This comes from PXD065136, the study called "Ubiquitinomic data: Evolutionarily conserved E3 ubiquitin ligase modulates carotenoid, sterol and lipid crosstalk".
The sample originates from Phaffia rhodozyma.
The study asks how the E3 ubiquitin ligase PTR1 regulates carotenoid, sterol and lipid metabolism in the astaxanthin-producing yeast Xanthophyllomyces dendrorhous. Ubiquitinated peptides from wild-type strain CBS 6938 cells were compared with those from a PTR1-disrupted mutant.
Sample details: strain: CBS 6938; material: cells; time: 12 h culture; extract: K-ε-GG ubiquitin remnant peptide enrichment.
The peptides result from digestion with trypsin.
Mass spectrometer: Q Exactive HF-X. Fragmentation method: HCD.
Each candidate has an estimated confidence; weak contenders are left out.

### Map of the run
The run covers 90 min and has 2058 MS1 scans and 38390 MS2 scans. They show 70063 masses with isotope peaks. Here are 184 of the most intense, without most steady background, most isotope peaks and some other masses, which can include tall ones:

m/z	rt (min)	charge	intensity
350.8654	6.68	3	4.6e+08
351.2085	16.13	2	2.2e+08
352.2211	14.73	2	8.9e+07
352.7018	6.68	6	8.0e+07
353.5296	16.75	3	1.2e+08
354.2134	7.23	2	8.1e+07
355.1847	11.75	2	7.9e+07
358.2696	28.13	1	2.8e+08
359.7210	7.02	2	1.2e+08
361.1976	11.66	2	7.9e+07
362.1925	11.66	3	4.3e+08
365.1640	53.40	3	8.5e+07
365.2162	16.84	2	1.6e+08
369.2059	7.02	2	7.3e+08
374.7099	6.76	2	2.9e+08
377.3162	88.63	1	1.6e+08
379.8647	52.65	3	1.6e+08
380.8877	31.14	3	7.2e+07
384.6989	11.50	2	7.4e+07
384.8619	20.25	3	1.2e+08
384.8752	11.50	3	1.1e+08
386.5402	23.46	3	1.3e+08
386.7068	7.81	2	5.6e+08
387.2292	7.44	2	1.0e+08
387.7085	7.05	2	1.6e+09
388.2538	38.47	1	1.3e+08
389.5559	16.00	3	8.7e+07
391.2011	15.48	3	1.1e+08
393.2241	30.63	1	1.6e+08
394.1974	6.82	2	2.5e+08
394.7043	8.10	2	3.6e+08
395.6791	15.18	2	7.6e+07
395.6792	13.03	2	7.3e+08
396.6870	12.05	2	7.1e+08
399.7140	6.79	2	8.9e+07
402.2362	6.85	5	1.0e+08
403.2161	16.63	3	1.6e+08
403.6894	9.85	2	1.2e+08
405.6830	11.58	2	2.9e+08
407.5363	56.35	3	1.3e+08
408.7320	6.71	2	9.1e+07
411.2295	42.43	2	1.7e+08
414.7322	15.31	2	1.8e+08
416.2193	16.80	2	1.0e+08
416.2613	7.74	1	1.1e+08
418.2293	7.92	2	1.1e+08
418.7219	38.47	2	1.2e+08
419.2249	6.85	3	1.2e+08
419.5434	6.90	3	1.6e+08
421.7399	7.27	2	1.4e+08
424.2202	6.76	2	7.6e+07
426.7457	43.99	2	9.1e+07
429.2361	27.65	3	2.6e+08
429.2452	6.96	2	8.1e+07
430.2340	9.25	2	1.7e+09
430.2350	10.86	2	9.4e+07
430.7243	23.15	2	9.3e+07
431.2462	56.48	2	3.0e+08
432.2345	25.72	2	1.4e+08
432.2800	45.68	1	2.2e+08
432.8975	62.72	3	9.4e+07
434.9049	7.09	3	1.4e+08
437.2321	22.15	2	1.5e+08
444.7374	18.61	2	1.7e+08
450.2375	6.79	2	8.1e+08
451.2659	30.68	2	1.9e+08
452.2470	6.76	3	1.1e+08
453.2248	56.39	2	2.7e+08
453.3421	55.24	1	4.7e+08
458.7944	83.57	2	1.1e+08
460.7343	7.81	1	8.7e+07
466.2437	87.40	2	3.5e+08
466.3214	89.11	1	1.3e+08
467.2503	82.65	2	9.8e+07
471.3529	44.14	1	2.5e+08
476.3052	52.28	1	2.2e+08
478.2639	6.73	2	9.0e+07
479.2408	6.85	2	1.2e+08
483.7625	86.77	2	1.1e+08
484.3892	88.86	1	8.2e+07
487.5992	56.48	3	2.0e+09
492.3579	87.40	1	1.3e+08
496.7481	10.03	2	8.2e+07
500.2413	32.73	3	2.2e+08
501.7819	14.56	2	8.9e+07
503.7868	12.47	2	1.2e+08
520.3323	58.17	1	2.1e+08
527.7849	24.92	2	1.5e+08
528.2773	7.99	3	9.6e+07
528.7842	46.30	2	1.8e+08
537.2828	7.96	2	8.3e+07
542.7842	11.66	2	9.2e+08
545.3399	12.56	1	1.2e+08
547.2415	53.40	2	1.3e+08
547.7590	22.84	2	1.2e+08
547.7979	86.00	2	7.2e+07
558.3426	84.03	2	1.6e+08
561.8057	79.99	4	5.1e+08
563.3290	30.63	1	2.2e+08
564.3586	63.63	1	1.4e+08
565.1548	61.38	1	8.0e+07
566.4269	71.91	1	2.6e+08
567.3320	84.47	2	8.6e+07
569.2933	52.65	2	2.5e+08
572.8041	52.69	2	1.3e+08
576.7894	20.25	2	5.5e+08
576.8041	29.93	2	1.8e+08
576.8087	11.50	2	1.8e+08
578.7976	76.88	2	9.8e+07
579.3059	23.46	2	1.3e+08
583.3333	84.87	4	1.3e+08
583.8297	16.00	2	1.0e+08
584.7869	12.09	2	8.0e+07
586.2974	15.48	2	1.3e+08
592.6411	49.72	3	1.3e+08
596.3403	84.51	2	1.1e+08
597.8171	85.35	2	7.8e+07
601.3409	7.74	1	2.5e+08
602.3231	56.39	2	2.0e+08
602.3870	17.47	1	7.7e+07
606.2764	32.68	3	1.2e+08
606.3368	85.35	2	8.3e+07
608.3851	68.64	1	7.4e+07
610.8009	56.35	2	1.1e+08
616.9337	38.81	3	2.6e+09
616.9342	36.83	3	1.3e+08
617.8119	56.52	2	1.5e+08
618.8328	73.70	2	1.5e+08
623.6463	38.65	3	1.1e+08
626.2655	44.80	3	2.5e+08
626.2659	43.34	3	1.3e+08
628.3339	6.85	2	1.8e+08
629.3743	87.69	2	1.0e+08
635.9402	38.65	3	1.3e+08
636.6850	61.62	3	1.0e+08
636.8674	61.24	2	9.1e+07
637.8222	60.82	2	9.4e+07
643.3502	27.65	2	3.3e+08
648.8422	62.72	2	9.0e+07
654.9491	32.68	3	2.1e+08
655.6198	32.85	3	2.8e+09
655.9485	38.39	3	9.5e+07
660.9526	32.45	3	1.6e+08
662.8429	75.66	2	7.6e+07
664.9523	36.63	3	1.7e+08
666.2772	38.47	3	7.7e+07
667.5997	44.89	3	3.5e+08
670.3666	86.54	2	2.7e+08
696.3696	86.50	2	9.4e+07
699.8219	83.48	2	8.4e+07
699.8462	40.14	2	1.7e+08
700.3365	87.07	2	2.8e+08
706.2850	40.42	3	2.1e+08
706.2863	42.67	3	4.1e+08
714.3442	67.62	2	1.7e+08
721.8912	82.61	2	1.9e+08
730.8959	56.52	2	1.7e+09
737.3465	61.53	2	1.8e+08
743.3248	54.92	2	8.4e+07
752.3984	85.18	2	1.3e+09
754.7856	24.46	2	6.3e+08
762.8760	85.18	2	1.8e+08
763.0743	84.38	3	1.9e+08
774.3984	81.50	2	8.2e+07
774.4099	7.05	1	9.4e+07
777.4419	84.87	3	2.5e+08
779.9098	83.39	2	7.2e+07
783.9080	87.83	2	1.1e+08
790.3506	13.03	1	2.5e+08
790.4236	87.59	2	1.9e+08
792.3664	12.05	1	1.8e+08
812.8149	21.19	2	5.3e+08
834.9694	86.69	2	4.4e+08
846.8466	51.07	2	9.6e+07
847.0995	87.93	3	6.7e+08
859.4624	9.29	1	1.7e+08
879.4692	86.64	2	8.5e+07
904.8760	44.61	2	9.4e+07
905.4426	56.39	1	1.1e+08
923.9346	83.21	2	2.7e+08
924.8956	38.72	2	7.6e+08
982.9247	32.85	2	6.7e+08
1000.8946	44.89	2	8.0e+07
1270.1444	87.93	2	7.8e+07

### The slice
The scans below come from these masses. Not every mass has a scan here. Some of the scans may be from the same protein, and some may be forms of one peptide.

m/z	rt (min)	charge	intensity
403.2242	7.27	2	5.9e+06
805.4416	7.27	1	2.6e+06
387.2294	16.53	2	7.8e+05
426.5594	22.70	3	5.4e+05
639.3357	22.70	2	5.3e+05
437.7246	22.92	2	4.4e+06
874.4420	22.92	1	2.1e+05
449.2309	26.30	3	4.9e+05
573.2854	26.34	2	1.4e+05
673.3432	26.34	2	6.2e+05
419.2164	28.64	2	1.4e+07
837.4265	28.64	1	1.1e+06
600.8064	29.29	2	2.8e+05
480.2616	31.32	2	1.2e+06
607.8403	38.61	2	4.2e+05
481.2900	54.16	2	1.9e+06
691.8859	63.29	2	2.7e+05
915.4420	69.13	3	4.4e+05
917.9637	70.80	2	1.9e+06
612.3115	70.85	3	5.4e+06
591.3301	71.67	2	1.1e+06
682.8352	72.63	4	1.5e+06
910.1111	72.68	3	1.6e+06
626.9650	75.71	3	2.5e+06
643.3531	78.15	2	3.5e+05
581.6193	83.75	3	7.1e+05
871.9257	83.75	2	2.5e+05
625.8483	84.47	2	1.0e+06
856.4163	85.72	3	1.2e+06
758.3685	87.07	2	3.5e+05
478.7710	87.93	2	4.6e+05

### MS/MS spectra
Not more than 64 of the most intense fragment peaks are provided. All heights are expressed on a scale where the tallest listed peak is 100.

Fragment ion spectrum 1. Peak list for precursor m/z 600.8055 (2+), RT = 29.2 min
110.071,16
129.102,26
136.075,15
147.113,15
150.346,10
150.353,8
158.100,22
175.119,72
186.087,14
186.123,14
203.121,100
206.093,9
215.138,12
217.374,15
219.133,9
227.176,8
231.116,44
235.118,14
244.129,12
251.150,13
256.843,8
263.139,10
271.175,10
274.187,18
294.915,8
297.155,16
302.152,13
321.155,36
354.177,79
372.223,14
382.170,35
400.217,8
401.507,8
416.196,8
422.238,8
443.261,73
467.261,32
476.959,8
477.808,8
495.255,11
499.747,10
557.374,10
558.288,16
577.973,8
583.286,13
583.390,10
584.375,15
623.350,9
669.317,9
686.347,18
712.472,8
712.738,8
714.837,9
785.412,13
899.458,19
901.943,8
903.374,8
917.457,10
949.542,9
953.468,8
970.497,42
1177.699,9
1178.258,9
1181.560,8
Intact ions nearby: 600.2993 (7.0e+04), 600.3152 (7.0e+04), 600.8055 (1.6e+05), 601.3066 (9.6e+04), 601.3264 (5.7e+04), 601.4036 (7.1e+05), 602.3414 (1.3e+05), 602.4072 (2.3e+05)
Plausible peptides: {"MVANVQDPAQK": "confident, 99%"}
Assignments: [(203.12, "a(2)"), (443.26, "y(4)"), (231.12, "b(2)"), (970.50, "y(9)"), (129.10, "y(1)-H2O"), (899.46, "y(8)"), (686.35, "y(6)"), (558.29, "y(5)"), (297.16, "PAQ internal"), (147.11, "y(1)"), (785.41, "y(7)"), (302.15, "b(3)"), (669.32, "y(6)-NH3"), (953.47, "y(9)-NH3"), (416.20, "b(4)")]

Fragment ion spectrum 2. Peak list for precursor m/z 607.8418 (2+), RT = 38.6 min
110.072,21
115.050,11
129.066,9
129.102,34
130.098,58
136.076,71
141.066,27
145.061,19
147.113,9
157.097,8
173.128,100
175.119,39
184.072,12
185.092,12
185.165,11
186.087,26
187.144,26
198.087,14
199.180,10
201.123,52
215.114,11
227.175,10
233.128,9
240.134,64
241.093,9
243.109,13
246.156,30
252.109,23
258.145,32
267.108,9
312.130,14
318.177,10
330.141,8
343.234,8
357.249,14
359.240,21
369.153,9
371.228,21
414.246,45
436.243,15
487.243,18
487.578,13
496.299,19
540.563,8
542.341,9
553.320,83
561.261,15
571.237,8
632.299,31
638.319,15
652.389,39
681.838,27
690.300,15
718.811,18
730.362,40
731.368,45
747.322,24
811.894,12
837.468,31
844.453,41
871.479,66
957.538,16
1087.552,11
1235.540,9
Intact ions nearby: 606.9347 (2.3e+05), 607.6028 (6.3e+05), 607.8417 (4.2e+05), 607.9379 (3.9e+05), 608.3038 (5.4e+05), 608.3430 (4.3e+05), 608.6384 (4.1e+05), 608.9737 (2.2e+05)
Plausible peptides: {"GTVIIVANEGNK": "confident, 99%"}
Assignments: [(240.13, "b(3)-H2O"), (731.37, "y(7)"), (844.45, "y(8)"), (129.10, "y(1)-H2O"), (258.15, "b(3)"), (632.30, "y(6)"), (141.07, "b(2)-H2O"), (371.23, "b(4)"), (957.54, "y(9)"), (561.26, "y(5)"), (318.18, "y(3)"), (147.11, "y(1)"), (343.23, "a(4)")]

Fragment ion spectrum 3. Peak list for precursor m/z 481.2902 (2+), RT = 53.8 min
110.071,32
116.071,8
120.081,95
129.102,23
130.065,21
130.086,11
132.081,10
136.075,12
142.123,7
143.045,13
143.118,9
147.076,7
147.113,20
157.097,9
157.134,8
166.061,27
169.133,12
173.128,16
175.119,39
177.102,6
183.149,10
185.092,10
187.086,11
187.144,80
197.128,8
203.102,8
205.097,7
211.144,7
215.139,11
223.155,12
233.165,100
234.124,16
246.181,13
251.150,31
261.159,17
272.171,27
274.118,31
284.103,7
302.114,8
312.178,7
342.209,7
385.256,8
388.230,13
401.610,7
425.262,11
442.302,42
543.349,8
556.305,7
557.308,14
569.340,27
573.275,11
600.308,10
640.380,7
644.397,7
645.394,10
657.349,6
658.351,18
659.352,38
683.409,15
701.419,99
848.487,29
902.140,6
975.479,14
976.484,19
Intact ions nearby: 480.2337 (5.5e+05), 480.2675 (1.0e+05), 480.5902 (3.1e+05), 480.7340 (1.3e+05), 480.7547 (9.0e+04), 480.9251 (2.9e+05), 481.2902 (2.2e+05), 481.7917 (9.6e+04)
Plausible peptides: {"LFGTTPVVK": "confident, 99%"}
Assignments: [(233.17, "a(2)"), (701.42, "y(7)"), (120.08, "imm F"), (442.30, "y(4)"), (848.49, "y(8)"), (129.10, "y(1)-H2O"), (147.11, "y(1)"), (261.16, "b(2)"), (683.41, "y(7)-H2O"), (246.18, "y(2)"), (130.09, "y(1)-NH3"), (543.35, "y(5)"), (644.40, "y(6)"), (342.21, "y(7)-H2O^2")]

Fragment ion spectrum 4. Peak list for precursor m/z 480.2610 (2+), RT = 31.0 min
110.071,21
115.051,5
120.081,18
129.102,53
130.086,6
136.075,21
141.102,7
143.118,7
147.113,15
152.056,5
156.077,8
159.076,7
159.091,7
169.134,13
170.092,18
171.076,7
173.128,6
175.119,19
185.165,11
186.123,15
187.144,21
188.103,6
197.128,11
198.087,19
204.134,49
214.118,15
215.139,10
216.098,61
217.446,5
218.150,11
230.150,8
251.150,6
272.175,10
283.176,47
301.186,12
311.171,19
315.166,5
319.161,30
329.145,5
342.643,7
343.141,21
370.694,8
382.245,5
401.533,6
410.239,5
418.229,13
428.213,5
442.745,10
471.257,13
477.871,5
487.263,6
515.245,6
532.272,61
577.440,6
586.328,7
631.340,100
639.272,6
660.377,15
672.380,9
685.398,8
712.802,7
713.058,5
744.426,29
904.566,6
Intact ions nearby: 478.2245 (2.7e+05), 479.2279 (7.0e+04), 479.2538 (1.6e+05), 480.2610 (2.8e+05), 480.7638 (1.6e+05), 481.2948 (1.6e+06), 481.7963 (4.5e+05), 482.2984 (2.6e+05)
Plausible peptides: {"GGTLVNVDGK": "confident, 99%"}
Assignments: [(631.34, "y(6)"), (532.27, "y(5)"), (216.10, "b(3)"), (129.10, "y(1)-H2O"), (204.13, "y(2)"), (319.16, "y(3)"), (744.43, "y(7)"), (187.14, "TL-CO internal"), (311.17, "b(4)-H2O"), (198.09, "b(3)-H2O"), (147.11, "y(1)"), (186.12, "y(2)-H2O"), (214.12, "VN internal"), (418.23, "y(4)"), (471.26, "p-H2O^2"), (197.13, "TL-H2O internal"), (215.14, "TL internal"), (442.75, "y(9)-H2O^2"), (159.08, "GT internal"), (188.10, "a(3)"), (515.25, "y(5)-NH3"), (130.09, "y(1)-NH3"), (329.15, "NVD internal"), (410.24, "b(5)-H2O"), (115.05, "b(2)"), (428.21, "VNVD internal")]

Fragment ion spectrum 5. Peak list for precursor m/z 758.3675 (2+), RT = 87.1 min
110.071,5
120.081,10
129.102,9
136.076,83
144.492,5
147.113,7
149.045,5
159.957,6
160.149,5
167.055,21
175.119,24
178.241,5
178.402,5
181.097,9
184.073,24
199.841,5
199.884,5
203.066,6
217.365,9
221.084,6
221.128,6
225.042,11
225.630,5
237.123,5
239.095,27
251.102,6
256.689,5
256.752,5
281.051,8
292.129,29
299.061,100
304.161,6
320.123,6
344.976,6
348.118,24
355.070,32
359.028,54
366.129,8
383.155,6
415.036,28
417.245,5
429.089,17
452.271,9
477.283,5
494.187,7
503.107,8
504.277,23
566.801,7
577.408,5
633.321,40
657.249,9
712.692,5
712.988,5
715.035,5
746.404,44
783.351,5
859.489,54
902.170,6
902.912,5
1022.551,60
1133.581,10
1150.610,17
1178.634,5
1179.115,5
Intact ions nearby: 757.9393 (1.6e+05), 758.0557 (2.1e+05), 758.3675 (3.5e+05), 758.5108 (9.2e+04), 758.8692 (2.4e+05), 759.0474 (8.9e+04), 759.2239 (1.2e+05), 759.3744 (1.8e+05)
Plausible peptides: {"DSYQYLIESIER": "confident, 99%"}
Assignments: [(136.08, "imm Y"), (1022.55, "y(8)"), (859.49, "y(7)"), (746.40, "y(6)"), (633.32, "y(5)"), (292.13, "YQ internal"), (348.12, "b(3)-H2O"), (175.12, "y(1)"), (504.28, "y(4)"), (1150.61, "y(9)"), (1133.58, "y(9)-NH3"), (657.25, "b(5)"), (366.13, "b(3)"), (566.80, "y(9)-H2O^2"), (494.19, "b(4)"), (304.16, "y(2)"), (251.10, "SY internal"), (203.07, "b(2)"), (417.25, "y(3)")]

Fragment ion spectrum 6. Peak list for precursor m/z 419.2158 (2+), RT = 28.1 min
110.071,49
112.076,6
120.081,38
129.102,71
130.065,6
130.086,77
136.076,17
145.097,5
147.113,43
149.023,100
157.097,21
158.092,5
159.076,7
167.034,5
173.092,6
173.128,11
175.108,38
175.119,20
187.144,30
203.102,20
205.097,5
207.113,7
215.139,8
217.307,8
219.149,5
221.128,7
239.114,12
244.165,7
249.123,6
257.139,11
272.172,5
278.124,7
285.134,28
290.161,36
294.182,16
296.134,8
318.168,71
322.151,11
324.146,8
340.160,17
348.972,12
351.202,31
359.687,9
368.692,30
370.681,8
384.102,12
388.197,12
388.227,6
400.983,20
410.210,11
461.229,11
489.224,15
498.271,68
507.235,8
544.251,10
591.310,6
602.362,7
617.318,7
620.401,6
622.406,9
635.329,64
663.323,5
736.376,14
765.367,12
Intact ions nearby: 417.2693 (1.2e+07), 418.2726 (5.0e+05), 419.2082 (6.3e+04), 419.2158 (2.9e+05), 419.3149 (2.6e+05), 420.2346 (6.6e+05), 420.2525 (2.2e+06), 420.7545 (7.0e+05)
Plausible peptides: {"TTHFGFK": "confident, 99%"}
Assignments: [(130.09, "y(1)-NH3"), (129.10, "y(1)-H2O"), (318.17, "y(5)^2"), (498.27, "y(4)"), (635.33, "y(5)"), (110.07, "imm H"), (147.11, "y(1)"), (175.11, "a(2)"), (120.08, "imm F"), (351.20, "y(3)"), (368.69, "y(6)^2"), (285.13, "HF internal"), (203.10, "b(2)"), (340.16, "b(3)"), (294.18, "y(2)"), (489.22, "HFGF internal"), (736.38, "y(6)"), (239.11, "TH internal"), (257.14, "HF-CO internal"), (322.15, "b(3)-H2O"), (410.21, "p-H2O^2"), (544.25, "b(5)"), (359.69, "y(6)-H2O^2"), (205.10, "FG internal")]

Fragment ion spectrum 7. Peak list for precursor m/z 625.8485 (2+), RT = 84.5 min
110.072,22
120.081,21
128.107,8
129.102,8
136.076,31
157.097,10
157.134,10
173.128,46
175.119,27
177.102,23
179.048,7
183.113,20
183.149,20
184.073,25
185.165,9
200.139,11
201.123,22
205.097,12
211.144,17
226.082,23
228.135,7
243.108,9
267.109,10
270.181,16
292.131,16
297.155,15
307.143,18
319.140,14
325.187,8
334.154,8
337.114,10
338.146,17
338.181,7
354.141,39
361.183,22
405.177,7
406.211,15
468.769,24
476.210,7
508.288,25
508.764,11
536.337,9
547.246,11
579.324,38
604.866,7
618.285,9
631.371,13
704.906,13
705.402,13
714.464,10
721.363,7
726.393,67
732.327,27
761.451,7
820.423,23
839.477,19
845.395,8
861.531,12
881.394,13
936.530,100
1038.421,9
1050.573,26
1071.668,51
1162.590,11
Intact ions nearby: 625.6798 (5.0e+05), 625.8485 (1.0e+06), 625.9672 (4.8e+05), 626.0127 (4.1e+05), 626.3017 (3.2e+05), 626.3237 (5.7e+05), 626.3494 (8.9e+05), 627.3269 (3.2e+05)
Plausible peptides: {"VTNPLFAGIYR": "confident, 99%"}
Assignments: [(936.53, "y(8)"), (726.39, "y(6)"), (173.13, "a(2)"), (579.32, "y(5)"), (136.08, "imm Y"), (175.12, "y(1)"), (1050.57, "y(9)"), (508.29, "y(4)"), (468.77, "y(8)^2"), (201.12, "b(2)"), (120.08, "imm F"), (183.11, "b(2)-H2O"), (183.15, "PL-CO internal"), (839.48, "y(7)"), (211.14, "PL internal"), (297.16, "b(3)-H2O"), (325.19, "NPL internal"), (338.18, "y(2)")]

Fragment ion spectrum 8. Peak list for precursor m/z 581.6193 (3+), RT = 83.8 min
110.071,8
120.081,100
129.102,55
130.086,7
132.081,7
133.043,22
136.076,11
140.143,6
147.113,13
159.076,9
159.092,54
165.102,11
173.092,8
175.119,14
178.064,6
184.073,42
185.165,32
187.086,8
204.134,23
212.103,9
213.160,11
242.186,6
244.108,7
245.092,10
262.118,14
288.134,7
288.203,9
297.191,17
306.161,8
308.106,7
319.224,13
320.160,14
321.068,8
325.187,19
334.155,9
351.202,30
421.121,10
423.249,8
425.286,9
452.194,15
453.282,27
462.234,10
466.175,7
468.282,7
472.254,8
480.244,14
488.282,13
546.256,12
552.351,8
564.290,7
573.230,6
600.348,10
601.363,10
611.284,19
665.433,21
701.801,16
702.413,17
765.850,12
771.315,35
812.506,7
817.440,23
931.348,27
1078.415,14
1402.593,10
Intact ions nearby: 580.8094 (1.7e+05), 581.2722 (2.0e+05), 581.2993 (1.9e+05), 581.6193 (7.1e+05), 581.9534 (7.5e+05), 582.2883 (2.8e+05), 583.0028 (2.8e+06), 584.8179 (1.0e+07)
Plausible peptides: {"VLKPGGIFC(cam)C(cam)MEFGK": "confident, 99%"}
Assignments: [(120.08, "imm F"), (129.10, "y(1)-H2O"), (771.32, "y(6)"), (185.17, "a(2)"), (351.20, "y(3)"), (931.35, "y(7)"), (204.13, "y(2)"), (133.04, "imm C(cam)"), (665.43, "b(7)"), (611.28, "y(5)"), (325.19, "PGGI internal"), (701.80, "y(12)^2"), (1078.42, "y(8)"), (480.24, "y(4)"), (147.11, "y(1)"), (765.85, "y(13)^2"), (213.16, "b(2)"), (421.12, "C(cam)ME internal"), (462.23, "y(4)-H2O"), (1402.59, "y(12)"), (212.10, "PGG internal"), (552.35, "b(6)"), (472.25, "PGGIF internal"), (321.07, "C(cam)C(cam) internal"), (812.51, "b(8)"), (130.09, "y(1)-NH3"), (308.11, "FC(cam) internal"), (466.18, "y(7)^2"), (242.19, "LK internal")]

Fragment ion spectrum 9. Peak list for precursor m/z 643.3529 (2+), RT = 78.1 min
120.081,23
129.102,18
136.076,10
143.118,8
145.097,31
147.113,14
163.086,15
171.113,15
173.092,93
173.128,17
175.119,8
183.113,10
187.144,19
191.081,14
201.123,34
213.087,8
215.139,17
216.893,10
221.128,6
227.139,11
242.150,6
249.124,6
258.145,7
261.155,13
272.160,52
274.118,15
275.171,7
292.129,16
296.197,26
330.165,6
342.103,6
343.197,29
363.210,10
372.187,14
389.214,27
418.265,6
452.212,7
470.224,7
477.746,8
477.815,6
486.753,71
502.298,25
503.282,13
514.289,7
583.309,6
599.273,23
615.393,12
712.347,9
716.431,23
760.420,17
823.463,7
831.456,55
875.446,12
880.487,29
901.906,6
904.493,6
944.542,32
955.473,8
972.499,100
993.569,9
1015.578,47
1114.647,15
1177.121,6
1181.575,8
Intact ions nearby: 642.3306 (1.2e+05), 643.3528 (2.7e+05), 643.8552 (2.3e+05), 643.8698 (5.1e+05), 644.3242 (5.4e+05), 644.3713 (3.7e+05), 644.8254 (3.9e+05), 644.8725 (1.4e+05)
Plausible peptides: {"ISIPDGSILENK": "confident, 99%"}
Assignments: [(972.50, "y(9)"), (486.75, "y(9)^2"), (201.12, "b(2)"), (343.20, "y(6)-H2O^2"), (296.20, "b(3)-H2O"), (129.10, "y(1)-H2O"), (173.13, "a(2)"), (760.42, "y(7)"), (372.19, "y(3)-H2O"), (147.11, "y(1)"), (503.28, "y(4)"), (261.16, "y(2)"), (875.45, "y(8)"), (183.11, "b(2)-H2O"), (477.75, "y(9)-H2O^2"), (955.47, "y(9)-NH3"), (258.15, "GSI internal"), (470.22, "PDGSI internal"), (583.31, "b(6)")]

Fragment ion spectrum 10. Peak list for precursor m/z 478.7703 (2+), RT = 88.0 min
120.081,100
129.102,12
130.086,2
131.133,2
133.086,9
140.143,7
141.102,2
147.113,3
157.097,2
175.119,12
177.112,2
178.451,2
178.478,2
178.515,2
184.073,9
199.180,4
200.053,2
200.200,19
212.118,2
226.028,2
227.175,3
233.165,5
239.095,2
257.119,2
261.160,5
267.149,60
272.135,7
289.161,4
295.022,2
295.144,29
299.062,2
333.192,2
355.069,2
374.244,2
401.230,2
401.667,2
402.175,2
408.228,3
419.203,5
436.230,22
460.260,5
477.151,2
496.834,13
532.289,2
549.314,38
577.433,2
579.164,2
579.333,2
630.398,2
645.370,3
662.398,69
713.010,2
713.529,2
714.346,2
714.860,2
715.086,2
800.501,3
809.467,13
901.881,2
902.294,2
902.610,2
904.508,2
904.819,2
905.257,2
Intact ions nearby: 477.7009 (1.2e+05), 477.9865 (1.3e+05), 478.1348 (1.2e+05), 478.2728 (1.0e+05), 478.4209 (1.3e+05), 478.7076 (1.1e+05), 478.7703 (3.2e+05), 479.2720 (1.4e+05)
Plausible peptides: {"FFLLFNR": "confident, 99%"}
Assignments: [(120.08, "imm F"), (662.40, "y(5)"), (267.15, "a(2)"), (549.31, "y(4)"), (295.14, "b(2)"), (436.23, "y(3)"), (809.47, "y(6)"), (175.12, "y(1)"), (272.14, "y(2)-NH3"), (419.20, "y(3)-NH3"), (233.17, "FL-CO internal"), (261.16, "FL internal"), (199.18, "LL-CO internal"), (289.16, "y(2)"), (645.37, "y(5)-NH3"), (408.23, "b(3)"), (227.18, "LL internal"), (532.29, "y(4)-NH3"), (374.24, "FLL internal")]

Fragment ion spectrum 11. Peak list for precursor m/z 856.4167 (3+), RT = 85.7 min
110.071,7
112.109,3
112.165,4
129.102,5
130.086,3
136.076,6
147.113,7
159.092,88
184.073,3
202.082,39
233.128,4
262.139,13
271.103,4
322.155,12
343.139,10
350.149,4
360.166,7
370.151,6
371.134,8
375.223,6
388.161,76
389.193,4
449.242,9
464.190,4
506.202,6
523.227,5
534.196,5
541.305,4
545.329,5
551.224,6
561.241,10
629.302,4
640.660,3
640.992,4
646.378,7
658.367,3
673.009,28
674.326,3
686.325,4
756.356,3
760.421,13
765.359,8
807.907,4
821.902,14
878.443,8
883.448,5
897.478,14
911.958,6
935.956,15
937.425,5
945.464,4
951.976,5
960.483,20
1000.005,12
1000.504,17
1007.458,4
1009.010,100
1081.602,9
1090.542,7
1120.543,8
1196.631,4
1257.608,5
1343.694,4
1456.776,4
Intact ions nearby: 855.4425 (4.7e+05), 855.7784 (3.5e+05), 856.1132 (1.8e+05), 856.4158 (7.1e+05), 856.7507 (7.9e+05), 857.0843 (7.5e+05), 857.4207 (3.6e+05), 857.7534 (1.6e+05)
Plausible peptides: {"SNWYPPGHGDIFDALHNTGLIDK": "confident, 99%"}
Assignments: [(1009.01, "y(19)^2"), (159.09, "imm W"), (388.16, "b(3)"), (202.08, "b(2)"), (960.48, "y(18)^2"), (1000.50, "y(19)-NH3^2"), (897.48, "y(8)"), (760.42, "y(7)"), (262.14, "y(2)"), (322.16, "WY-CO internal"), (1000.01, "y(19)-H2O^2"), (561.24, "NWYP internal"), (449.24, "y(8)^2"), (1081.60, "y(10)"), (371.13, "b(3)-NH3"), (147.11, "y(1)"), (360.17, "a(3)"), (1090.54, "y(20)^2"), (110.07, "imm H"), (646.38, "y(6)"), (551.22, "b(4)"), (370.15, "b(3)-H2O"), (136.08, "imm Y"), (911.96, "y(17)^2"), (375.22, "y(3)"), (129.10, "y(1)-H2O"), (951.98, "y(18)-NH3^2"), (545.33, "y(5)"), (534.20, "b(4)-NH3"), (523.23, "a(4)"), (883.45, "y(16)^2"), (389.19, "PPGH internal"), (464.19, "NWY internal"), (1343.69, "y(12)"), (541.31, "y(10)^2"), (350.15, "WY internal"), (1456.78, "y(13)"), (1196.63, "y(11)"), (184.07, "b(2)-H2O"), (130.09, "y(1)-NH3")]

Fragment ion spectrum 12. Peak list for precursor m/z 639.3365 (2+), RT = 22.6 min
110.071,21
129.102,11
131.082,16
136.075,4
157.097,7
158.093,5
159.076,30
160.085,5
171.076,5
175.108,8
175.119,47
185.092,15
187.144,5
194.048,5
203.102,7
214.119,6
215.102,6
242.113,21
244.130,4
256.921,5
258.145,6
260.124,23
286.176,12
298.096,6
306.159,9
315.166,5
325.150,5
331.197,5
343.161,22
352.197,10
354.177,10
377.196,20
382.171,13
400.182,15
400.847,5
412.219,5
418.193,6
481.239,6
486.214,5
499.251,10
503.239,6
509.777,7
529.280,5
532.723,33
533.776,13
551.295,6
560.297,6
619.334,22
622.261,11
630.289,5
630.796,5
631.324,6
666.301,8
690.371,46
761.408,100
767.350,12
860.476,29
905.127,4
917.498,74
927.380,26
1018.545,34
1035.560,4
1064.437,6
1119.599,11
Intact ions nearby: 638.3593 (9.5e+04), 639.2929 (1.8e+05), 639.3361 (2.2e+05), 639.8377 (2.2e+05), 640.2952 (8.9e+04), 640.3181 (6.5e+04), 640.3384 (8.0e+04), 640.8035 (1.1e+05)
Plausible peptides: {"SATTGVAAK(gg)AMR": "confident, 99%"}
Assignments: [(761.41, "y(6)"), (917.50, "y(8)"), (175.12, "y(1)"), (690.37, "y(5)"), (1018.55, "y(9)"), (159.08, "b(2)"), (860.48, "y(7)"), (260.12, "b(3)"), (343.16, "b(4)-H2O"), (619.33, "y(4)"), (242.11, "b(3)-H2O"), (377.20, "y(3)"), (131.08, "a(2)"), (185.09, "TT-H2O internal"), (400.18, "b(5)-H2O"), (129.10, "GV-CO internal"), (1119.60, "y(10)"), (499.25, "b(6)-H2O"), (306.16, "y(2)"), (175.11, "TT-CO internal"), (203.10, "TT internal"), (157.10, "GV internal"), (509.78, "y(9)^2"), (418.19, "b(5)"), (560.30, "y(10)^2"), (551.30, "y(10)-H2O^2"), (258.15, "TGV internal"), (158.09, "y(1)-NH3")]

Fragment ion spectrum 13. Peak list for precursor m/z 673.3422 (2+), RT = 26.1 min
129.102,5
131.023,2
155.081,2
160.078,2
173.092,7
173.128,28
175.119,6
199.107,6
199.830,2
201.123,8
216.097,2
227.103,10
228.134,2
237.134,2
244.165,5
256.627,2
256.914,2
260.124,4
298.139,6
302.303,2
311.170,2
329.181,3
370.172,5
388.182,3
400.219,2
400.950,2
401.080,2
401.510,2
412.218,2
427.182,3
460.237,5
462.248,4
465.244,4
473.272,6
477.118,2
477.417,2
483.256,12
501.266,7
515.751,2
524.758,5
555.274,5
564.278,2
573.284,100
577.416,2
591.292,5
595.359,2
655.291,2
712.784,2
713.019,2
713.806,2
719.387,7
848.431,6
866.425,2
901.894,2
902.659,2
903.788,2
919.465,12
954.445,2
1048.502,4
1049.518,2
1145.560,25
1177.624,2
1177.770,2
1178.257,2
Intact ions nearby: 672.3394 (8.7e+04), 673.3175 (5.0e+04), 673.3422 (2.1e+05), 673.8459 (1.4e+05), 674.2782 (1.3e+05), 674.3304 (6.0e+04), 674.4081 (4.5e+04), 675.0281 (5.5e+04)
Plausible peptides: {"TVPEAEKEGMVR": "confident, 99%"}
Assignments: [(573.28, "y(10)^2"), (173.13, "a(2)"), (1145.56, "y(10)"), (919.47, "y(8)"), (227.10, "PE internal"), (201.12, "b(2)"), (719.39, "y(6)"), (199.11, "PE-CO internal"), (848.43, "y(7)"), (175.12, "y(1)"), (298.14, "PEA internal"), (460.24, "y(8)^2"), (591.29, "y(5)"), (524.76, "y(9)^2"), (555.27, "PEAEK internal"), (462.25, "y(4)"), (1048.50, "y(9)"), (427.18, "PEAE internal"), (329.18, "AEK internal"), (515.75, "y(9)-H2O^2"), (311.17, "AEK-H2O internal"), (564.28, "y(10)-H2O^2"), (866.43, "b(8)-H2O")]

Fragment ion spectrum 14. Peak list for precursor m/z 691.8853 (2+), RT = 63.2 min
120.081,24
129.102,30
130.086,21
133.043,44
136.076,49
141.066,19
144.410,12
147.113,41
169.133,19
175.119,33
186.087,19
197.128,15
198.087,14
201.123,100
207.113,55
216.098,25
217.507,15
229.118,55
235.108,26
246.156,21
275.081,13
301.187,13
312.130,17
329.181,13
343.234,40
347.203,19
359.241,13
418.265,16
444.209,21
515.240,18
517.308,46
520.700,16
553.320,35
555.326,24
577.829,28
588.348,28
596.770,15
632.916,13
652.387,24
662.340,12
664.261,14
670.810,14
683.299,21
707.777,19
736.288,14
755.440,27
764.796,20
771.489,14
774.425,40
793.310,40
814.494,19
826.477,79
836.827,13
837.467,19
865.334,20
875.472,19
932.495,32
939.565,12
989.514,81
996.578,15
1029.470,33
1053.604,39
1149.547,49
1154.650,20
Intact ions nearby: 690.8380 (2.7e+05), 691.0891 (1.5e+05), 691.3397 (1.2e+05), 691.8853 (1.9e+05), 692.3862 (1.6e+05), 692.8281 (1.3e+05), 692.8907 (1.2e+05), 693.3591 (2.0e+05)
Plausible peptides: {"DLTGGIASIHTAVK": "confident, 99%"}
Assignments: [(201.12, "a(2)"), (826.48, "y(8)"), (229.12, "b(2)"), (147.11, "y(1)"), (1053.60, "y(11)"), (129.10, "y(1)-H2O"), (577.83, "y(12)^2"), (755.44, "y(7)"), (216.10, "TGG internal"), (555.33, "y(5)"), (130.09, "y(1)-NH3"), (444.21, "b(5)"), (1154.65, "y(12)"), (418.27, "y(4)"), (996.58, "y(10)"), (198.09, "TGG-H2O internal"), (329.18, "LTGG internal"), (939.57, "y(9)")]
Apparently also in the isolation window: AYC(cam)GGTWAGITAR [z=2] - y(1) 175.12, b(2) 235.11, y(2) 246.16, y(3) 347.20, y(5) 517.31, y(6) 588.35, y(7) 774.43, y(8) 875.47, y(9) 932.50, y(10) 989.51, y(11) 1149.55

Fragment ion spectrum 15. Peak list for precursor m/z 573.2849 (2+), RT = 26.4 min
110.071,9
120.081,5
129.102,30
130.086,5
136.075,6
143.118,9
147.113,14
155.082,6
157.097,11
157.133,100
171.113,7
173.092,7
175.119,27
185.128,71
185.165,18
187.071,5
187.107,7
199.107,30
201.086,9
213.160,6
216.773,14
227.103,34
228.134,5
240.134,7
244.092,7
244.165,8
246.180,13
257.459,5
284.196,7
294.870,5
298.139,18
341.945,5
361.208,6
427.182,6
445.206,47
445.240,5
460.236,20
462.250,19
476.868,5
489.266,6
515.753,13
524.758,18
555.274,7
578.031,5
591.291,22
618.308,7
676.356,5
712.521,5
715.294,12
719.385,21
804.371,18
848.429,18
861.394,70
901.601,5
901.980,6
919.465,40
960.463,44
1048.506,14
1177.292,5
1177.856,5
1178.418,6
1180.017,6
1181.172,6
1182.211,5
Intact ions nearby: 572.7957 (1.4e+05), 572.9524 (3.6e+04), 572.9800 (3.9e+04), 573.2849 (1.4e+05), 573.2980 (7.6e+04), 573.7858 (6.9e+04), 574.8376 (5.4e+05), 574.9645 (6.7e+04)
Compared with scan 13, this peptide measures about 200.11 Da lighter. The peaks in common include that scan's y(4), y(5), y(6), y(7), y(8), y(8)^2, y(9) and y(9)^2.
Plausible peptides: {"PEAEKEGMVR": "confident, 99%"}
Assignments: [(919.47, "y(8)"), (227.10, "b(2)"), (199.11, "a(2)"), (175.12, "y(1)"), (591.29, "y(5)"), (719.39, "y(6)"), (460.24, "y(8)^2"), (462.25, "y(4)"), (524.76, "y(9)^2"), (298.14, "b(3)"), (848.43, "y(7)"), (1048.51, "y(9)"), (515.75, "y(9)-H2O^2"), (555.27, "b(5)"), (427.18, "b(4)")]

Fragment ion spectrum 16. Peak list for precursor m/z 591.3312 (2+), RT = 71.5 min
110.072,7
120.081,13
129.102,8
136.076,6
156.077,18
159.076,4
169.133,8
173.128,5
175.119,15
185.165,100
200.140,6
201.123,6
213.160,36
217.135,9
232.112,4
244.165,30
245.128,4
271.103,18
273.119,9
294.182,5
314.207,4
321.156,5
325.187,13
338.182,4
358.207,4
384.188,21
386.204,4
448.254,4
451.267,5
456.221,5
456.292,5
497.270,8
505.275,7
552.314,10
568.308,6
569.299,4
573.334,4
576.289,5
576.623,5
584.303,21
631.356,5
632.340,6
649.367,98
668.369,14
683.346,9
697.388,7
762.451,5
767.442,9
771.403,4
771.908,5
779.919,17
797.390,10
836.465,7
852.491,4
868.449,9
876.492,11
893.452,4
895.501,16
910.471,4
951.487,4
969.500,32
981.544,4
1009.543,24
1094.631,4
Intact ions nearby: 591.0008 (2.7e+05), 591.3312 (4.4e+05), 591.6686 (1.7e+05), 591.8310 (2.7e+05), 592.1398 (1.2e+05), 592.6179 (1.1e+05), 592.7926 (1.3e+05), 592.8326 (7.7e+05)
Plausible peptides: {"LVTGNLSIIDH": "confident, 99%"}
Assignments: [(185.17, "a(2)"), (213.16, "b(2)"), (969.50, "y(9)"), (384.19, "y(3)"), (584.30, "y(5)"), (156.08, "y(1)"), (271.10, "y(2)"), (868.45, "y(8)"), (273.12, "TGN internal"), (497.27, "y(4)"), (110.07, "imm H"), (697.39, "y(6)"), (201.12, "VT internal"), (173.13, "VT-CO internal"), (159.08, "TG internal"), (386.20, "TGNL internal"), (951.49, "y(9)-H2O"), (314.21, "b(3)")]

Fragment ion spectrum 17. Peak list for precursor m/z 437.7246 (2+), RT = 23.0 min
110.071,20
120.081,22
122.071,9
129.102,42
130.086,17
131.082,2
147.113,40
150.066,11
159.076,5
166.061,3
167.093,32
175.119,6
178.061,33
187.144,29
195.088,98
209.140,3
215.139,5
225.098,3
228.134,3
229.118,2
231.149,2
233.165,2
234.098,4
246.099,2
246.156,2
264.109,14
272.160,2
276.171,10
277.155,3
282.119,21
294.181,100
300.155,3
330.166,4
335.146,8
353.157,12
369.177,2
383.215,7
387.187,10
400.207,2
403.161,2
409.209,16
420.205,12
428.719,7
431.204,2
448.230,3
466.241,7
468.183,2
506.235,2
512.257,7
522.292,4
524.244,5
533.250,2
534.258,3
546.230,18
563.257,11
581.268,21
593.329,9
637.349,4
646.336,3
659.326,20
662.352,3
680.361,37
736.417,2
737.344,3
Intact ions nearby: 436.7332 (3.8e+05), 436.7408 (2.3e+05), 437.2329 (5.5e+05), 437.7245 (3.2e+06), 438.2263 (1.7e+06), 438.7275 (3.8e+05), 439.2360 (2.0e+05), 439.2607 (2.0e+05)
Plausible peptides: {"GHSAIDFK": "confident, 99%"}
Assignments: [(294.18, "y(2)"), (195.09, "b(2)"), (129.10, "y(1)-H2O"), (147.11, "y(1)"), (680.36, "y(6)"), (167.09, "a(2)"), (120.08, "imm F"), (581.27, "b(6)"), (282.12, "b(3)"), (110.07, "imm H"), (130.09, "y(1)-NH3"), (409.21, "y(3)"), (264.11, "b(3)-H2O"), (353.16, "b(4)"), (563.26, "b(6)-H2O"), (276.17, "y(2)-H2O"), (387.19, "SAID internal"), (593.33, "y(5)"), (335.15, "b(4)-H2O"), (428.72, "p-H2O^2"), (466.24, "b(5)"), (159.08, "SA internal"), (522.29, "y(4)"), (225.10, "HS internal"), (662.35, "y(6)-H2O"), (277.16, "y(2)-NH3"), (300.16, "AID internal"), (448.23, "b(5)-H2O"), (229.12, "ID internal"), (272.16, "SAI internal"), (131.08, "SA-CO internal"), (400.21, "y(7)-H2O^2")]

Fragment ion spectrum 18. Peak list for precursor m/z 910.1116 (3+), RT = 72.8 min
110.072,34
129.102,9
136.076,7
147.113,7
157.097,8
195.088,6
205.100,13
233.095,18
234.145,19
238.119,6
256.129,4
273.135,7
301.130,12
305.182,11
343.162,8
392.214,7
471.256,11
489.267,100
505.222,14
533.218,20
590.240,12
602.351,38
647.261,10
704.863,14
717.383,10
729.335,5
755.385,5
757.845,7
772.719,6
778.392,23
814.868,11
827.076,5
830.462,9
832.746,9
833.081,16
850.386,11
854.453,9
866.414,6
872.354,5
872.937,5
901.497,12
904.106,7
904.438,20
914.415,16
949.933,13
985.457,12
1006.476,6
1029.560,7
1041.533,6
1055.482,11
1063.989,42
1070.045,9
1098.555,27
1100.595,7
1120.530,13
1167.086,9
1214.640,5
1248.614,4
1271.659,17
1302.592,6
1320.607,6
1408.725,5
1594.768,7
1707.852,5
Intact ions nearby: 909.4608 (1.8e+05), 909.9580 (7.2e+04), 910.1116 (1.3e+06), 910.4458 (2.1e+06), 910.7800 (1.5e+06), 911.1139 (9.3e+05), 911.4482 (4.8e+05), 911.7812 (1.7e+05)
Plausible peptides: {"TMYHGGPQISFTHGNAQALDIPSASK": "confident, 99%"}
Assignments: [(489.27, "y(5)"), (1063.99, "b(20)^2"), (602.35, "y(6)"), (110.07, "imm H"), (1098.56, "y(22)^2"), (778.39, "y(23)^3"), (904.44, "p-NH3^3"), (533.22, "b(4)"), (234.15, "y(2)"), (233.10, "b(2)"), (1271.66, "y(13)"), (833.08, "y(24)^3 M+1"), (914.42, "b(17)^2"), (505.22, "a(4)"), (704.86, "y(14)^2"), (1120.53, "b(21)^2"), (205.10, "a(2)"), (949.93, "b(18)^2"), (590.24, "b(5)"), (901.50, "y(9)"), (301.13, "YH internal"), (985.46, "b(9)"), (850.39, "b(16)^2"), (305.18, "y(3)"), (814.87, "b(15)^2"), (471.26, "y(5)-H2O"), (717.38, "y(7)"), (647.26, "b(6)"), (1070.05, "y(21)^2"), (830.46, "y(8)"), (129.10, "y(1)-H2O"), (1167.09, "y(23)^2"), (832.75, "y(24)^3"), (343.16, "PSAS internal"), (757.85, "b(14)^2"), (147.11, "y(1)"), (1029.56, "y(10)"), (136.08, "imm Y"), (1100.60, "y(11)"), (904.11, "p-H2O^3"), (392.21, "y(4)"), (273.14, "YH-CO internal"), (1041.53, "y(20)^2"), (1320.61, "b(12)"), (238.12, "PSA-H2O internal"), (1302.59, "b(12)-H2O"), (1006.48, "b(19)^2"), (195.09, "HG internal"), (755.39, "y(15)^2"), (1214.64, "y(12)"), (1408.73, "y(14)"), (729.34, "b(13)^2"), (256.13, "PSA internal"), (1248.61, "y(24)^2")]

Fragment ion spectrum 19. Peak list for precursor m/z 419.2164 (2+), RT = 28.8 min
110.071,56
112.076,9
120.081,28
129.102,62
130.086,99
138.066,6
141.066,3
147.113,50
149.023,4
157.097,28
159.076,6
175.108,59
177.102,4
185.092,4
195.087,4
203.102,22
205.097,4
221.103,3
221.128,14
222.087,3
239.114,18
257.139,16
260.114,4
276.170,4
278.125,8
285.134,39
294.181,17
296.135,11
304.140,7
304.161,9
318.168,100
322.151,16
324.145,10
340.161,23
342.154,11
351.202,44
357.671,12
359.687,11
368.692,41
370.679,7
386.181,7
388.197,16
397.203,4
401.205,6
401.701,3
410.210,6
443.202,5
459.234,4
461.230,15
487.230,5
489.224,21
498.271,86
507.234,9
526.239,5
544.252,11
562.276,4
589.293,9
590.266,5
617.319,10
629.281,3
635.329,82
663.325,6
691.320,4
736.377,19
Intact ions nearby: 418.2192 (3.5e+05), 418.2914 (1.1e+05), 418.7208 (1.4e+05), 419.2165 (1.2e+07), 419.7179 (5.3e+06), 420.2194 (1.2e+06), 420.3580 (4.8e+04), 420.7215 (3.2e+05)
Same precursor as scan 6. Shared peaks include scan 6's y(1), y(2), y(3), y(4), y(5), y(5)^2, y(6) and y(6)^2.
Plausible peptides: {"TTHFGFK": "confident, 99%"}
Assignments: [(318.17, "y(5)^2"), (130.09, "y(1)-NH3"), (498.27, "y(4)"), (635.33, "y(5)"), (129.10, "y(1)-H2O"), (175.11, "a(2)"), (110.07, "imm H"), (147.11, "y(1)"), (351.20, "y(3)"), (368.69, "y(6)^2"), (285.13, "HF internal"), (120.08, "imm F"), (340.16, "b(3)"), (203.10, "b(2)"), (489.22, "HFGF internal"), (736.38, "y(6)"), (239.11, "TH internal"), (294.18, "y(2)"), (257.14, "HF-CO internal"), (322.15, "b(3)-H2O"), (544.25, "b(5)"), (342.15, "HFG internal"), (359.69, "y(6)-H2O^2"), (386.18, "THF internal"), (410.21, "p-H2O^2"), (663.33, "a(6)"), (487.23, "b(4)"), (443.20, "THFG internal"), (526.24, "b(5)-H2O"), (276.17, "y(2)-H2O"), (185.09, "b(2)-H2O"), (205.10, "FG internal"), (691.32, "b(6)"), (459.23, "a(4)"), (177.10, "FG-CO internal"), (221.10, "TH-H2O internal")]

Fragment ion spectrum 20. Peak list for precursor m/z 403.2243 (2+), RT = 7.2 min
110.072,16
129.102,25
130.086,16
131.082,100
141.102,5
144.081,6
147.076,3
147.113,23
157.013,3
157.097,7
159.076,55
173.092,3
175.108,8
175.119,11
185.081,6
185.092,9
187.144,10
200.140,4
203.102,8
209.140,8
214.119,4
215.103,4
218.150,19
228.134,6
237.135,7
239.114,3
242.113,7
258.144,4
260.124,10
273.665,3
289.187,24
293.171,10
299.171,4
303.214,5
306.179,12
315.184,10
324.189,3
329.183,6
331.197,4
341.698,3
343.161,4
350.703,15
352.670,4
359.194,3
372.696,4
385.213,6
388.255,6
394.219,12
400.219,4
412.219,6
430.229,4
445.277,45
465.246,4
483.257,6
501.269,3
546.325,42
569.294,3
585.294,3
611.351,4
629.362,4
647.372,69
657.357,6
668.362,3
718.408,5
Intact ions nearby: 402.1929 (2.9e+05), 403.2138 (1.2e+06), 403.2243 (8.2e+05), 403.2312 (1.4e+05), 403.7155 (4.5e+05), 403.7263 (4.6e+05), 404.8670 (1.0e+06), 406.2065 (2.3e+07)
Compared with scan 12, the neutral mass is about 472.22 Da lighter. The peaks in common include scan 12's b(2) and b(3). Moved by the same mass: scan 12's y(4) to 147.11 (y(1) here), y(5) to 218.15 (y(2) here), y(6) to 289.19 (y(3) here), y(7) to 388.26 (y(4) here), y(8) to 445.28 (y(5) here).
Plausible peptides: {"SATTGVAAK": "confident, 99%"}
Assignments: [(131.08, "a(2)"), (647.37, "y(7)"), (159.08, "b(2)"), (445.28, "y(5)"), (546.33, "y(6)"), (129.10, "y(1)-H2O"), (289.19, "y(3)"), (147.11, "y(1)"), (218.15, "y(2)"), (130.09, "y(1)-NH3"), (350.70, "y(8)-H2O^2"), (394.22, "p-H2O^2"), (260.12, "b(3)"), (315.18, "y(7)-H2O^2"), (185.09, "TT-H2O internal"), (203.10, "TT internal"), (175.11, "TT-CO internal"), (242.11, "b(3)-H2O"), (157.10, "GV internal"), (388.26, "y(4)"), (228.13, "GVA internal"), (329.18, "TGVA internal"), (718.41, "y(8)"), (258.14, "TGV internal"), (299.17, "GVAA internal"), (629.36, "y(7)-H2O"), (200.14, "y(2)-H2O"), (343.16, "b(4)-H2O"), (173.09, "AT internal"), (273.67, "y(6)^2"), (324.19, "y(7)^2"), (359.19, "TTGV internal")]

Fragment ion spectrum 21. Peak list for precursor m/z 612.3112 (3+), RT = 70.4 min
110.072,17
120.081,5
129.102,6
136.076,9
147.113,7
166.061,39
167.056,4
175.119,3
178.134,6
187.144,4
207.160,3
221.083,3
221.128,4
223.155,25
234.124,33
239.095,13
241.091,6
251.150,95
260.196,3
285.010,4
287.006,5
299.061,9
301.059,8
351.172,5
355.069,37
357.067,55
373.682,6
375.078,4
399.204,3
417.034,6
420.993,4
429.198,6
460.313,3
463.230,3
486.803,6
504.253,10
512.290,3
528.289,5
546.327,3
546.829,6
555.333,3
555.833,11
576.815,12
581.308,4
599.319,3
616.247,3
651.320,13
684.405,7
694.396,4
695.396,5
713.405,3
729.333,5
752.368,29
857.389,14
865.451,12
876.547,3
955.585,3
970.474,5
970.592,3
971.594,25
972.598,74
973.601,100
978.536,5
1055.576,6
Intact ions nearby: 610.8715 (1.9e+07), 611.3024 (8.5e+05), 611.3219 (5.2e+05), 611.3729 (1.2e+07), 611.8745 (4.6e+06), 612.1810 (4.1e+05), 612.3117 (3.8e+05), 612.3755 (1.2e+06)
Plausible peptides: {"YSNHNLQILTFNQSR": "confident, 99%"}
Assignments: [(752.37, "y(6)"), (110.07, "imm H"), (857.39, "b(7)"), (651.32, "y(5)"), (865.45, "y(7)"), (504.25, "y(4)"), (136.08, "imm Y"), (429.20, "b(7)^2"), (978.54, "y(8)"), (120.08, "imm F"), (970.47, "b(8)"), (729.33, "b(6)"), (175.12, "y(1)"), (616.25, "b(5)")]

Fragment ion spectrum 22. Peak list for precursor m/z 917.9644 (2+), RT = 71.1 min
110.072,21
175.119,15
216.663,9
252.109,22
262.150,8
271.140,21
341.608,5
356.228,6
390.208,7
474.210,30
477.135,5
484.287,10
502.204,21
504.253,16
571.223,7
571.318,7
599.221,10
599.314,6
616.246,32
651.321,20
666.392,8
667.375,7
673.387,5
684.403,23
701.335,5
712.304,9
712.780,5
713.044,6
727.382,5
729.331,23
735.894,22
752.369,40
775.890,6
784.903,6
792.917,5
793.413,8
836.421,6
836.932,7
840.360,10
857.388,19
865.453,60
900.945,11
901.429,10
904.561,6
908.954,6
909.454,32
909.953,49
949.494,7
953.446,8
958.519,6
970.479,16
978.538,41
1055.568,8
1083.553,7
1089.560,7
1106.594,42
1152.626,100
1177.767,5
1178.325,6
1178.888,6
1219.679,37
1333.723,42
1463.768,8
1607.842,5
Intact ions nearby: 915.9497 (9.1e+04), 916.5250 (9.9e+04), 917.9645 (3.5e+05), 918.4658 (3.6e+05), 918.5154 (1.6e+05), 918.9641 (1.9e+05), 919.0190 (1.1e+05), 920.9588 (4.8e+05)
Same neutral mass as scan 21, in a different charge state. Shared peaks include scan 21's b(7), b(8), y(1), y(4), y(5), y(6), y(7) and y(8).
Plausible peptides: {"YSNHNLQILTFNQSR": "confident, 99%"}
Assignments: [(865.45, "y(7)"), (909.95, "p-NH3^2 M+1"), (1333.72, "y(11)"), (1106.59, "y(9)"), (978.54, "y(8)"), (752.37, "y(6)"), (1219.68, "y(10)"), (616.25, "b(5)"), (909.45, "p-NH3^2"), (474.21, "a(4)"), (729.33, "b(6)"), (252.11, "NH internal"), (735.89, "y(12)^2"), (110.07, "imm H"), (502.20, "b(4)"), (651.32, "y(5)"), (857.39, "b(7)"), (504.25, "y(4)"), (970.48, "b(8)"), (175.12, "y(1)"), (599.22, "b(5)-NH3"), (840.36, "b(7)-NH3"), (712.30, "b(6)-NH3"), (262.15, "y(2)"), (1055.57, "a(9)"), (953.45, "b(8)-NH3"), (793.41, "y(13)^2 M+1"), (1089.56, "y(9)-NH3"), (1083.55, "b(9)"), (390.21, "y(3)"), (908.95, "p-H2O^2"), (701.34, "a(6)"), (792.92, "y(13)^2"), (727.38, "y(12)-NH3^2")]

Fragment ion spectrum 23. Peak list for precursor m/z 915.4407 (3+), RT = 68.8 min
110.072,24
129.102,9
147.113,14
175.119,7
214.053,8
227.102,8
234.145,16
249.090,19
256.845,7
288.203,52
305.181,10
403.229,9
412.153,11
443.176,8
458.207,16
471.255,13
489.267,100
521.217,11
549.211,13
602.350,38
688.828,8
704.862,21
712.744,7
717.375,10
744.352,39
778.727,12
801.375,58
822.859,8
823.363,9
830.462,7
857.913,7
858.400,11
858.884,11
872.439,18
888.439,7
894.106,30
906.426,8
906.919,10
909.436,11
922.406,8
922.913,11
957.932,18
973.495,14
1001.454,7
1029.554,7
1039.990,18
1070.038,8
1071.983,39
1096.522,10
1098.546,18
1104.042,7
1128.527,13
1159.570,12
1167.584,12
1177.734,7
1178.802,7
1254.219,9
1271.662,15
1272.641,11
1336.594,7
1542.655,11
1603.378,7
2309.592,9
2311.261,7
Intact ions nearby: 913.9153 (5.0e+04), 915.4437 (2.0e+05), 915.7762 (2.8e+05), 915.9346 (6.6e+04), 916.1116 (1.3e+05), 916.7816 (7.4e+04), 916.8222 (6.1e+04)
Compared with scan 18, this peptide measures about 15.99 Da heavier. Shared peaks include that scan's y(6), y(7), y(8), y(10), y(13), y(14)^2, y(21)^2 and y(22)^2. Moved by the same mass, divided by the ion's charge: scan 18's b(2) to 249.09, b(4) to 549.21, b(9) to 1001.45, b(12) to 1336.59, b(15)^2 to 822.86.
Plausible peptides: {"TM(ox)YHGGPQISFTHGNAQALDIPSASK": "confident, 99%"}
Assignments: [(489.27, "y(5)"), (1071.98, "b(20)^2"), (602.35, "y(6)"), (894.11, "p-CH4SO^3"), (110.07, "imm H"), (704.86, "y(14)^2"), (249.09, "b(2)"), (872.44, "y(17)^2"), (1098.55, "y(22)^2"), (957.93, "b(18)^2"), (234.15, "y(2)"), (1271.66, "y(13)"), (147.11, "y(1)"), (549.21, "b(4)"), (1128.53, "b(21)^2"), (471.26, "y(5)-H2O"), (521.22, "a(4)"), (922.91, "b(17)^2 M+1"), (412.15, "b(3)"), (909.44, "p-H2O^3"), (717.38, "y(7)"), (305.18, "y(3)"), (823.36, "b(15)^2 M+1"), (129.10, "y(1)-H2O"), (922.41, "b(17)^2"), (822.86, "b(15)^2"), (1070.04, "y(21)^2"), (1336.59, "b(12)"), (1029.55, "y(10)"), (830.46, "y(8)"), (1001.45, "b(9)")]

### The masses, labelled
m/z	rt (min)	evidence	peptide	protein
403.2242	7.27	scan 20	SATTGVAAK	UTP--glucose-1-phosphate uridylyltransferase (A0A0F7SP94)
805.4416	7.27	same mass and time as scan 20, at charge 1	SATTGVAAK	UTP--glucose-1-phosphate uridylyltransferase (A0A0F7SP94)
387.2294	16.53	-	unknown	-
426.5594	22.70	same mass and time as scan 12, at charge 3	SATTGVAAK(gg)AMR	UTP--glucose-1-phosphate uridylyltransferase (A0A0F7SP94)
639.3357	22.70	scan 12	SATTGVAAK(gg)AMR	UTP--glucose-1-phosphate uridylyltransferase (A0A0F7SP94)
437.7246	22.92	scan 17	GHSAIDFK	UTP--glucose-1-phosphate uridylyltransferase (A0A0F7SP94)
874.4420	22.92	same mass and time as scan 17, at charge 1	GHSAIDFK	UTP--glucose-1-phosphate uridylyltransferase (A0A0F7SP94)
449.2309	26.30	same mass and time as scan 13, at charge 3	TVPEAEKEGMVR	COQ5
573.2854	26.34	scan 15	PEAEKEGMVR	COQ5
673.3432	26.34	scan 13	TVPEAEKEGMVR	COQ5
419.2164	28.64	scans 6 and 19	TTHFGFK	COQ5
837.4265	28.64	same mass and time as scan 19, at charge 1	TTHFGFK	COQ5
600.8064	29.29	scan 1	MVANVQDPAQK	UTP--glucose-1-phosphate uridylyltransferase (A0A0F7SP94)
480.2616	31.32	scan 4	GGTLVNVDGK	UTP--glucose-1-phosphate uridylyltransferase (A0A0F7SP94)
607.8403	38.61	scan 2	GTVIIVANEGNK	UTP--glucose-1-phosphate uridylyltransferase (A0A0F7SP94)
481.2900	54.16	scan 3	LFGTTPVVK	UTP--glucose-1-phosphate uridylyltransferase (A0A0F7SP94)
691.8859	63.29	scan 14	DLTGGIASIHTAVK	COQ5
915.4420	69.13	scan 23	TM(ox)YHGGPQISFTHGNAQALDIPSASK	COQ5
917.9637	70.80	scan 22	YSNHNLQILTFNQSR	UTP--glucose-1-phosphate uridylyltransferase (A0A0F7SP94)
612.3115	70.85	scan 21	YSNHNLQILTFNQSR	UTP--glucose-1-phosphate uridylyltransferase (A0A0F7SP94)
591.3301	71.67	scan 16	LVTGNLSIIDH	UTP--glucose-1-phosphate uridylyltransferase (A0A0F7SP94)
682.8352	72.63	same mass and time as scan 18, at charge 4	TMYHGGPQISFTHGNAQALDIPSASK	COQ5
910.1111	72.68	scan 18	TMYHGGPQISFTHGNAQALDIPSASK	COQ5
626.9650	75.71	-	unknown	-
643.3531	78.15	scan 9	ISIPDGSILENK	UTP--glucose-1-phosphate uridylyltransferase (A0A0F7SP94)
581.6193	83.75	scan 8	VLKPGGIFC(cam)C(cam)MEFGK	COQ5
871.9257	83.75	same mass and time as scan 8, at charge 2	VLKPGGIFC(cam)C(cam)MEFGK	COQ5
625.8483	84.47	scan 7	VTNPLFAGIYR	COQ5
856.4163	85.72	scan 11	SNWYPPGHGDIFDALHNTGLIDK	UTP--glucose-1-phosphate uridylyltransferase (A0A0F7SP94)
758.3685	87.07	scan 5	DSYQYLIESIER	COQ5
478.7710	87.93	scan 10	FFLLFNR	UTP--glucose-1-phosphate uridylyltransferase (A0A0F7SP94)

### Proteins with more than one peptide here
- Scans 1, 2, 3, 4, 9, 10, 11, 12, 16, 17, 20, 21 and 22: 12 peptides of UTP--glucose-1-phosphate uridylyltransferase (A0A0F7SP94, Phaffia rhodozyma). These scans cover residues 18-37, 43-53, 63-69, 181-195, 216-238, 288-297, 419-427 and 470-504 of its 504 residues.
- Scans 5, 6, 7, 8, 13, 14, 15, 18, 19 and 23: 8 peptides of 2-methoxy-6-polyprenyl-1,4-benzoquinol methylase, mitochondrial (COQ5, A0A0F7SMK3, Phaffia rhodozyma). These scans cover residues 65-83, 177-202, 227-252, 271-282 and 313-326 of its 327 residues.